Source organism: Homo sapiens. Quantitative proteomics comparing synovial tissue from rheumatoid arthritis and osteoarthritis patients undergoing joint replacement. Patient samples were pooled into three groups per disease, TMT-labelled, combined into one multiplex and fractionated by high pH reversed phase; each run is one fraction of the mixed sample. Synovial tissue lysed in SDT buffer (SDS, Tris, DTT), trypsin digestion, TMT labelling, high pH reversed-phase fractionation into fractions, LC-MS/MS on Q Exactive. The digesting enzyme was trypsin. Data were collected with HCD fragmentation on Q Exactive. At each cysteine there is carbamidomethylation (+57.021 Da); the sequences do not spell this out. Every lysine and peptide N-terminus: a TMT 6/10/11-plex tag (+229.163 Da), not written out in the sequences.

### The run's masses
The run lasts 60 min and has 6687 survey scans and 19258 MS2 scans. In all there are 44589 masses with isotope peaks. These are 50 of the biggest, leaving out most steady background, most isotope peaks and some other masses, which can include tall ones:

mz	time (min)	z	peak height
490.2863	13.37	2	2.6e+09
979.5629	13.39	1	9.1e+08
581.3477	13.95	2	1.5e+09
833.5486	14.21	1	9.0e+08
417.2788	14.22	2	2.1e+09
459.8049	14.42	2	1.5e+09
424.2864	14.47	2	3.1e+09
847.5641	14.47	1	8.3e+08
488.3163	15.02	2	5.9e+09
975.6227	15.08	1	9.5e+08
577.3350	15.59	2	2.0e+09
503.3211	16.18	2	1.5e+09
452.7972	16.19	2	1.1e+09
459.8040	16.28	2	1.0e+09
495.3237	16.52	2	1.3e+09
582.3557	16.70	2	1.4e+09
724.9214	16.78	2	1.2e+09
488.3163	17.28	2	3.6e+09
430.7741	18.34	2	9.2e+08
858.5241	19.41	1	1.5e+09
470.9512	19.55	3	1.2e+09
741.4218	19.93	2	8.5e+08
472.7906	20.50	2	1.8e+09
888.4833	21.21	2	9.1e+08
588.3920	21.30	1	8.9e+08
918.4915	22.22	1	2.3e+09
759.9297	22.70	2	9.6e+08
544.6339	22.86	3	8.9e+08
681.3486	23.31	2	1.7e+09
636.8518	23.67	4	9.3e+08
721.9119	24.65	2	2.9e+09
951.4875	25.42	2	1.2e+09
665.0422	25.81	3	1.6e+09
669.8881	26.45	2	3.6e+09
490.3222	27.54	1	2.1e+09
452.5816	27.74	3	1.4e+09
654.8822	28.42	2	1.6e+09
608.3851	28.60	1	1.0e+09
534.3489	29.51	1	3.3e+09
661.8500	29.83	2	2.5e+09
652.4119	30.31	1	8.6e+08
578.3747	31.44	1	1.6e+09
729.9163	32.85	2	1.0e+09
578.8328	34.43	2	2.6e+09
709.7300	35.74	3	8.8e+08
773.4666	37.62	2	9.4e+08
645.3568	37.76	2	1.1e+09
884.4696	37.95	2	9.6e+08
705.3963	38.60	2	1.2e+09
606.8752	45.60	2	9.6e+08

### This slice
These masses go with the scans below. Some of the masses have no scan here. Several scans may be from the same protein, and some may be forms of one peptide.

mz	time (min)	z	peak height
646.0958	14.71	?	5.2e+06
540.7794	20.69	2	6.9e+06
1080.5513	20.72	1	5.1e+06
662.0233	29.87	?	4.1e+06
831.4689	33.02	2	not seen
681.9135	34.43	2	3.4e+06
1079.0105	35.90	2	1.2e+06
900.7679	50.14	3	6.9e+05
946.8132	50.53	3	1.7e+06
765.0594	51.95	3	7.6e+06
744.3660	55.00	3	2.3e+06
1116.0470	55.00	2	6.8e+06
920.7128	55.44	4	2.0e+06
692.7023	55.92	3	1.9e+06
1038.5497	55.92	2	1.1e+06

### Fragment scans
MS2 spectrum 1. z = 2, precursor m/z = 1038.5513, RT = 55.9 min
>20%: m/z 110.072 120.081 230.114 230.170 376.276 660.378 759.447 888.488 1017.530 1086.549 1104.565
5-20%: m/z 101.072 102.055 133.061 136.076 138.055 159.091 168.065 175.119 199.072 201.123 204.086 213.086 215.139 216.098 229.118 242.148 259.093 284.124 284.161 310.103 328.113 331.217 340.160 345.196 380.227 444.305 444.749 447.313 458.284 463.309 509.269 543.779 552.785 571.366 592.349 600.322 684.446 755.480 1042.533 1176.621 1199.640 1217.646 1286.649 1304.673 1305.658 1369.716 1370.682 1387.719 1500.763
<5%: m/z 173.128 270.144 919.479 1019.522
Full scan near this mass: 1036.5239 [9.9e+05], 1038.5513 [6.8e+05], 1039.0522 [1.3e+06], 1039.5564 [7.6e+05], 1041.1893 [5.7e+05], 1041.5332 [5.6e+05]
Possible peptides:
1. TLSEVEESISTLISQPN (confidence 99%)
Source protein: COMM domain-containing protein 1 (COMMD1, Q8N668)
Assigned peaks:
101.072	immonium Q
102.055	immonium E
133.061	y(1)+
173.128	int. LS-CO
201.123	int. LS
213.086	y(2)-NH3+
215.139	int. TL
216.098	int. SQ
229.118	int. EV
230.114	y(2)+
230.170	tag ion
259.093	int. EE
331.217	b(1)+
340.160	y(3)-H2O+
444.305	b(2)+
660.378	b(4)+
759.447	b(5)+
888.488	b(6)+
1017.530	b(7)+
1042.533	y(10)-NH3+
1086.549	b(8)-H2O+
1104.565	b(8)+
1199.640	b(9)-H2O+
1217.646	b(9)+
1304.673	b(10)+
1387.719	b(11)-H2O+

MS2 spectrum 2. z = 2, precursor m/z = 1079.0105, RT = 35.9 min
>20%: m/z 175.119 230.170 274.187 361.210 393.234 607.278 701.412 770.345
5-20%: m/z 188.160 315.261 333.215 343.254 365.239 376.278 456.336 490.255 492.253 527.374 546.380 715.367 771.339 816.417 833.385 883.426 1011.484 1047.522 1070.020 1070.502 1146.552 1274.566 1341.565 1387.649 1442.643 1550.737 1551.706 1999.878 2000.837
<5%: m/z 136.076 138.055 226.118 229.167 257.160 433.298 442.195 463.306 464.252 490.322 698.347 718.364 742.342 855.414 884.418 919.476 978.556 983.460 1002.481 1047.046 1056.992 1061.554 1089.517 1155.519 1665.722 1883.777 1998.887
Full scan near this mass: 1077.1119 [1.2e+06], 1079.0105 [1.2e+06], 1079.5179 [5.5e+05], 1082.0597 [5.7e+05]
Possible peptides:
1. MMDYLQGSGETPQTDVR (confidence 99%)
Source protein: Neutral alpha-glucosidase AB (GANAB, Q14697)
Assigned peaks:
136.076	immonium Y
175.119	y(1)+
226.118	int. PQ
230.170	tag ion
257.160	y(2)-NH3+
274.187	y(2)+
333.215	a(1)+
361.210	b(1)+
442.195	int. PQTD
464.252	a(2)+
490.255	y(4)+
492.253	b(2)+
607.278	b(3)+
698.347	y(6)-NH3+
715.367	y(6)+
742.342	a(4)+
770.345	b(4)+
816.417	y(7)+
833.385	y(15)++
883.426	b(5)+
1002.481	y(9)+
1011.484	b(6)+
1070.020	precursor-H2O++
1070.502	precursor-NH3++
1089.517	y(10)+
1146.552	y(11)+
1155.519	b(8)+
1442.643	b(11)+
1550.737	y(14)+

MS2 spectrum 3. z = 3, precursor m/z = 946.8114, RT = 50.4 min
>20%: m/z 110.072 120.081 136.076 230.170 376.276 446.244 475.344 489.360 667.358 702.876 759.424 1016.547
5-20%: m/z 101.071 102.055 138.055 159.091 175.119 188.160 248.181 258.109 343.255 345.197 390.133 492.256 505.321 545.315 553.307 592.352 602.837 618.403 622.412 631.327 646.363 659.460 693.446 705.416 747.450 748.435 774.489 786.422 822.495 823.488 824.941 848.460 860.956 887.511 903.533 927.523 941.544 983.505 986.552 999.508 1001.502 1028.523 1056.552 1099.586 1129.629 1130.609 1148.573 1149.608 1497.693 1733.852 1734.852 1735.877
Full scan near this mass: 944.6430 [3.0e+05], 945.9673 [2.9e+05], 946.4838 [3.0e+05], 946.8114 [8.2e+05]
Possible peptides:
1. VSETLQEIYSSEWDGHEELK selected as M+1 (confidence 99%)
Source protein: Bridging integrator 2 (BIN2, Q9UBW5)
Assigned peaks:
101.071	immonium Q
102.055	immonium E
110.072	immonium H
136.076	immonium Y
159.091	immonium W
230.170	tag ion
376.276	y(1)+
489.360	y(2)+
545.315	b(3)+
618.403	y(3)+
646.363	b(4)+
747.450	y(4)+
887.511	b(6)+
1016.547	b(7)+
1056.552	y(7)+
1129.629	b(8)+

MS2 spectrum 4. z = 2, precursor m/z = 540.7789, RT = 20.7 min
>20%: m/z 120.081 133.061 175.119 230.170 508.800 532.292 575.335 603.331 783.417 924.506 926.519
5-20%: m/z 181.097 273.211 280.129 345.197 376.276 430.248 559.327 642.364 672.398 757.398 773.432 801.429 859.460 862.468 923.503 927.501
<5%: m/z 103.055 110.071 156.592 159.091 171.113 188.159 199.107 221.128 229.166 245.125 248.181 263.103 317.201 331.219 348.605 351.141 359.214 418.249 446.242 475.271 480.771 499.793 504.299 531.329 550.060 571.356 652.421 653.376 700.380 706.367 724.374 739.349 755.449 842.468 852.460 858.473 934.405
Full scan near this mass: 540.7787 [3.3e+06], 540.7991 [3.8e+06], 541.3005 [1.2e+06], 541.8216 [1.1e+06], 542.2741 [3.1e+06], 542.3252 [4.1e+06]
Possible peptides:
1. STGGAPTFN (confidence 99%)
Source protein: Profilin-1 (PFN1, P07737)
Assigned peaks:
120.081	immonium F
133.061	y(1)+
230.170	tag ion
263.103	y(2)-NH3+
280.129	y(2)+
317.201	b(1)+
418.249	b(2)+
475.271	b(3)+
504.299	a(4)+
532.292	b(4)+
575.335	a(5)+
603.331	b(5)+
700.380	b(6)+
773.432	a(7)+
783.417	b(7)-H2O+
801.429	b(7)+

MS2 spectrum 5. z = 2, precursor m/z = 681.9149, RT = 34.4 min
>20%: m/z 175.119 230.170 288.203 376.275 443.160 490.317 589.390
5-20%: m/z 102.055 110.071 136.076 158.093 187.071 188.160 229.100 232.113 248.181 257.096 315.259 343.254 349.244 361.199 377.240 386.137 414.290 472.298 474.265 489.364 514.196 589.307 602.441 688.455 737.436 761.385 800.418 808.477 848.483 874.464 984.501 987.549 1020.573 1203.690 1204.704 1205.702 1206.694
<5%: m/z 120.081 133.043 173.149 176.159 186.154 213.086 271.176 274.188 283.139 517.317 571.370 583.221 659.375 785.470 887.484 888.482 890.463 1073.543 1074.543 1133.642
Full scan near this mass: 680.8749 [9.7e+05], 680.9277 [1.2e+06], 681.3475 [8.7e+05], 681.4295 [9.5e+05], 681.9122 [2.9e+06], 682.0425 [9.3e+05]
Possible peptides:
1. LSSEDILK (confidence 95%)
Source protein: Dedicator of cytokinesis protein 11 (DOCK11, Q5JSL3)
Assigned peaks:
102.055	immonium E
230.170	tag ion
315.259	a(1)+
343.254	b(1)+
376.275	y(1)+
489.364	y(2)+
517.317	b(3)+
602.441	y(3)+
761.385	b(5)+
874.464	b(6)+
987.549	b(7)+
1020.573	y(7)+

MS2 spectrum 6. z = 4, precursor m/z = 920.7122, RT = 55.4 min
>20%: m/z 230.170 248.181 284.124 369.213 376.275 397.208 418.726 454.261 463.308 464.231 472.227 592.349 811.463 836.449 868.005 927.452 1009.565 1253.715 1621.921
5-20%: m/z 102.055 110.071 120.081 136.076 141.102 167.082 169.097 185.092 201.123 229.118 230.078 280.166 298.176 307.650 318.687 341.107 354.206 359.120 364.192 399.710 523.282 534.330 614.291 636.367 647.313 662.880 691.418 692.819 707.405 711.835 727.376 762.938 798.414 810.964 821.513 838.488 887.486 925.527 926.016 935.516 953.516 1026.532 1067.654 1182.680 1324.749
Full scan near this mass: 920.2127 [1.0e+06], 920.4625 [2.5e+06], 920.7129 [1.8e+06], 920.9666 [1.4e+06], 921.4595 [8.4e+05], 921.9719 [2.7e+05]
Possible peptides: no confident match

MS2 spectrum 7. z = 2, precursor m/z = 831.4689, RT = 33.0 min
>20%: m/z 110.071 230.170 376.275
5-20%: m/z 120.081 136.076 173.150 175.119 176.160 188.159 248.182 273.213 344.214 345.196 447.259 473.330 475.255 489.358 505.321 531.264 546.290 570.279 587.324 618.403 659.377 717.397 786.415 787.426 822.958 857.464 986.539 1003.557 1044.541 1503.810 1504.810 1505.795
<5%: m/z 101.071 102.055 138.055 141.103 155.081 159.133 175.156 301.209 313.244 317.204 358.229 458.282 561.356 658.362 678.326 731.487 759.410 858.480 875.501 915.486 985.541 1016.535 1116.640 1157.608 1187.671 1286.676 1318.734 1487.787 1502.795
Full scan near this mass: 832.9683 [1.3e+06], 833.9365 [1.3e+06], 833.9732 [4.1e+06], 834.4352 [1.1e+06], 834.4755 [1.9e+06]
Possible peptides:
1. NMAIQQELEK (confidence 99%)
Source protein: STAM-binding protein (STAMBP, O95630)
Assigned peaks:
101.071	immonium Q
102.055	immonium E
230.170	tag ion
344.214	b(1)+
376.275	y(1)+
447.259	a(2)+
475.255	b(2)+
505.321	y(2)+
546.290	b(3)+
618.403	y(3)+
659.377	b(4)+
787.426	b(5)+
822.958	precursor-NH3++
858.480	y(5)-NH3+
875.501	y(5)+
915.486	b(6)+
985.541	y(6)-H2O+
986.539	y(6)-NH3+
1003.557	y(6)+
1016.535	a(7)+
1044.541	b(7)+
1116.640	y(7)+
1157.608	b(8)+
1187.671	y(8)+
1286.676	b(9)+
1318.734	y(9)+

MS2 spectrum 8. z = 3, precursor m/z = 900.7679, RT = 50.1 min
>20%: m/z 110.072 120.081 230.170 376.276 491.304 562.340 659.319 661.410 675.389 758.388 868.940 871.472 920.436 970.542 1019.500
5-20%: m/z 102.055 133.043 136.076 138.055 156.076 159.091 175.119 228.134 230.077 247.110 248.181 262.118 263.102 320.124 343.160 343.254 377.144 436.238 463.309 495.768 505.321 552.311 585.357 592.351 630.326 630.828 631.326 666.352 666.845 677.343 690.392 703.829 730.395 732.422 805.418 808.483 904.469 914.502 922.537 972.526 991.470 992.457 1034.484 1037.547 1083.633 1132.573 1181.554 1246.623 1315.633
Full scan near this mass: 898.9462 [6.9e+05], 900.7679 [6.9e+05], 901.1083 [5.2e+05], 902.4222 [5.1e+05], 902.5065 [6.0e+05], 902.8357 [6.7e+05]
Possible peptides:
1. INAGFGDDLNCIFNDDNAEK (confidence 99%)
Source protein: DNA-directed RNA polymerase II subunit RPB1 (POLR2A, P24928)
Assigned peaks:
102.055	immonium E
120.081	immonium F
133.043	immonium C(cam)
230.170	tag ion
262.118	int. GFG
320.124	int. FGD
343.160	int. DLN
343.254	b(1)+
376.276	y(1)+
377.144	int. FND
505.321	y(2)+
585.357	b(4)+
690.392	y(4)+
732.422	b(5)+
805.418	y(5)+
904.469	b(7)+
920.436	y(6)+
1019.500	b(8)+
1034.484	y(7)+
1132.573	b(9)+
1181.554	y(8)+
1246.623	b(10)+

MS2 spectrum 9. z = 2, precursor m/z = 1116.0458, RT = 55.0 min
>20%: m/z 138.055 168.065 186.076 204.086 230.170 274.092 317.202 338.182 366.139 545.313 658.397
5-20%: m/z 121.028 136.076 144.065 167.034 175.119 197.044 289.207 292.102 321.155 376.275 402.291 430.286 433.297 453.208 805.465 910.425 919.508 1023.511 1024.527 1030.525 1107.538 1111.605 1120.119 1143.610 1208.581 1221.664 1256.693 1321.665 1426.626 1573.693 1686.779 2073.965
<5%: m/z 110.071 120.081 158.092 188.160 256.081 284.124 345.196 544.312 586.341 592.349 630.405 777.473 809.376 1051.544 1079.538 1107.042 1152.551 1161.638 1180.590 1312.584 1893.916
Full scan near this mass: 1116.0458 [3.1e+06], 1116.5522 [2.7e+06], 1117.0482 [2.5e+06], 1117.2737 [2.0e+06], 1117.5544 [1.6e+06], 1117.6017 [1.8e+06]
Possible peptides:
1. SLDLFNCEITNLEDYR (confidence 99%)
Source protein: Acidic leucine-rich nuclear phosphoprotein 32 family member E (ANP32E, Q9BTT0)
Assigned peaks:
120.081	immonium F
136.076	immonium Y
158.092	y(1)-NH3+
175.119	y(1)+
230.170	tag ion
289.207	a(1)+
317.202	b(1)+
321.155	y(2)-NH3+
338.182	y(2)+
402.291	a(2)+
430.286	b(2)+
453.208	y(3)+
545.313	b(3)+
630.405	a(4)+
658.397	b(4)+
777.473	a(5)+
805.465	b(5)+
809.376	y(6)+
910.425	y(7)+
919.508	b(6)+
1023.511	y(8)+
1051.544	a(7)+
1079.538	b(7)+
1107.042	precursor-H2O++
1107.538	precursor-NH3++
1152.551	y(9)+
1180.590	a(8)+
1208.581	b(8)+
1312.584	y(10)+
1321.665	b(9)+
1426.626	y(11)+
1573.693	y(12)+
1686.779	y(13)+
1893.916	b(14)+

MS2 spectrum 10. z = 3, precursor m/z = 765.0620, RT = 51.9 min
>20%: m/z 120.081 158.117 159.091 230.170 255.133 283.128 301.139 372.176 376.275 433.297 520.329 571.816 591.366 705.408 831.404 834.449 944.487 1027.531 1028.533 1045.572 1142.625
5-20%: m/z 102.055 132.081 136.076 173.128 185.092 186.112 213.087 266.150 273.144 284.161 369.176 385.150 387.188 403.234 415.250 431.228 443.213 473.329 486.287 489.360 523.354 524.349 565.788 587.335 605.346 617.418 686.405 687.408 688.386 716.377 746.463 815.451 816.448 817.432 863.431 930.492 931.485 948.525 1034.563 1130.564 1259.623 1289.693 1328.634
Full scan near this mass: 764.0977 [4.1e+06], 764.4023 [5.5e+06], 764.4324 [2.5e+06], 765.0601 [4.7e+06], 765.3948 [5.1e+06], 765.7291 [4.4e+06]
Possible peptides:
1. NAATEDLWESLENASGK (confidence 99%)
Source protein: Puromycin-sensitive aminopeptidase (NPEPPS, P55786)
Assigned peaks:
102.055	immonium E
159.091	immonium W
230.170	tag ion
376.275	y(1)+
415.250	b(2)+
433.297	y(2)+
486.287	b(3)+
520.329	y(3)+
587.335	b(4)+
591.366	y(4)+
688.386	y(5)-NH3+
705.408	y(5)+
716.377	b(5)+
816.448	y(6)-H2O+
817.432	y(6)-NH3+
831.404	b(6)+
834.449	y(6)+
944.487	b(7)+
1034.563	y(8)+
1130.564	b(8)+
1328.634	b(10)-H2O+

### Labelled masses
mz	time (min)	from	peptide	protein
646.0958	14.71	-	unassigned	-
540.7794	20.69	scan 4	STGGAPTFN	PFN1
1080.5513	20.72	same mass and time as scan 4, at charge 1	STGGAPTFN	PFN1
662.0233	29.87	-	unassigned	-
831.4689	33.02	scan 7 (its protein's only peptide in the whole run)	NMAIQQELEK	STAMBP (rests on one peptide)
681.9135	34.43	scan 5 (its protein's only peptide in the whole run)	LSSEDILK	DOCK11 (rests on one peptide)
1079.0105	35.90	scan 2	MMDYLQGSGETPQTDVR	GANAB
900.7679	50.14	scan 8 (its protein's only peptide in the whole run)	INAGFGDDLNCIFNDDNAEK	POLR2A (rests on one peptide)
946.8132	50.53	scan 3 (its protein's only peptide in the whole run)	VSETLQEIYSSEWDGHEELK selected as M+1	BIN2 (rests on one peptide)
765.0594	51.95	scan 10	NAATEDLWESLENASGK	NPEPPS
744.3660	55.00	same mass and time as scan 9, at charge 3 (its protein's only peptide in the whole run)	SLDLFNCEITNLEDYR	ANP32E (rests on one peptide)
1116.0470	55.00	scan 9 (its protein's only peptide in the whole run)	SLDLFNCEITNLEDYR	ANP32E (rests on one peptide)
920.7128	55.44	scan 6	unassigned	-
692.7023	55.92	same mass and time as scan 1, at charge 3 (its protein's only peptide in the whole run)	TLSEVEESISTLISQPN	COMMD1 (rests on one peptide)
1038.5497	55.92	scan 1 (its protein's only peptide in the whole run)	TLSEVEESISTLISQPN	COMMD1 (rests on one peptide)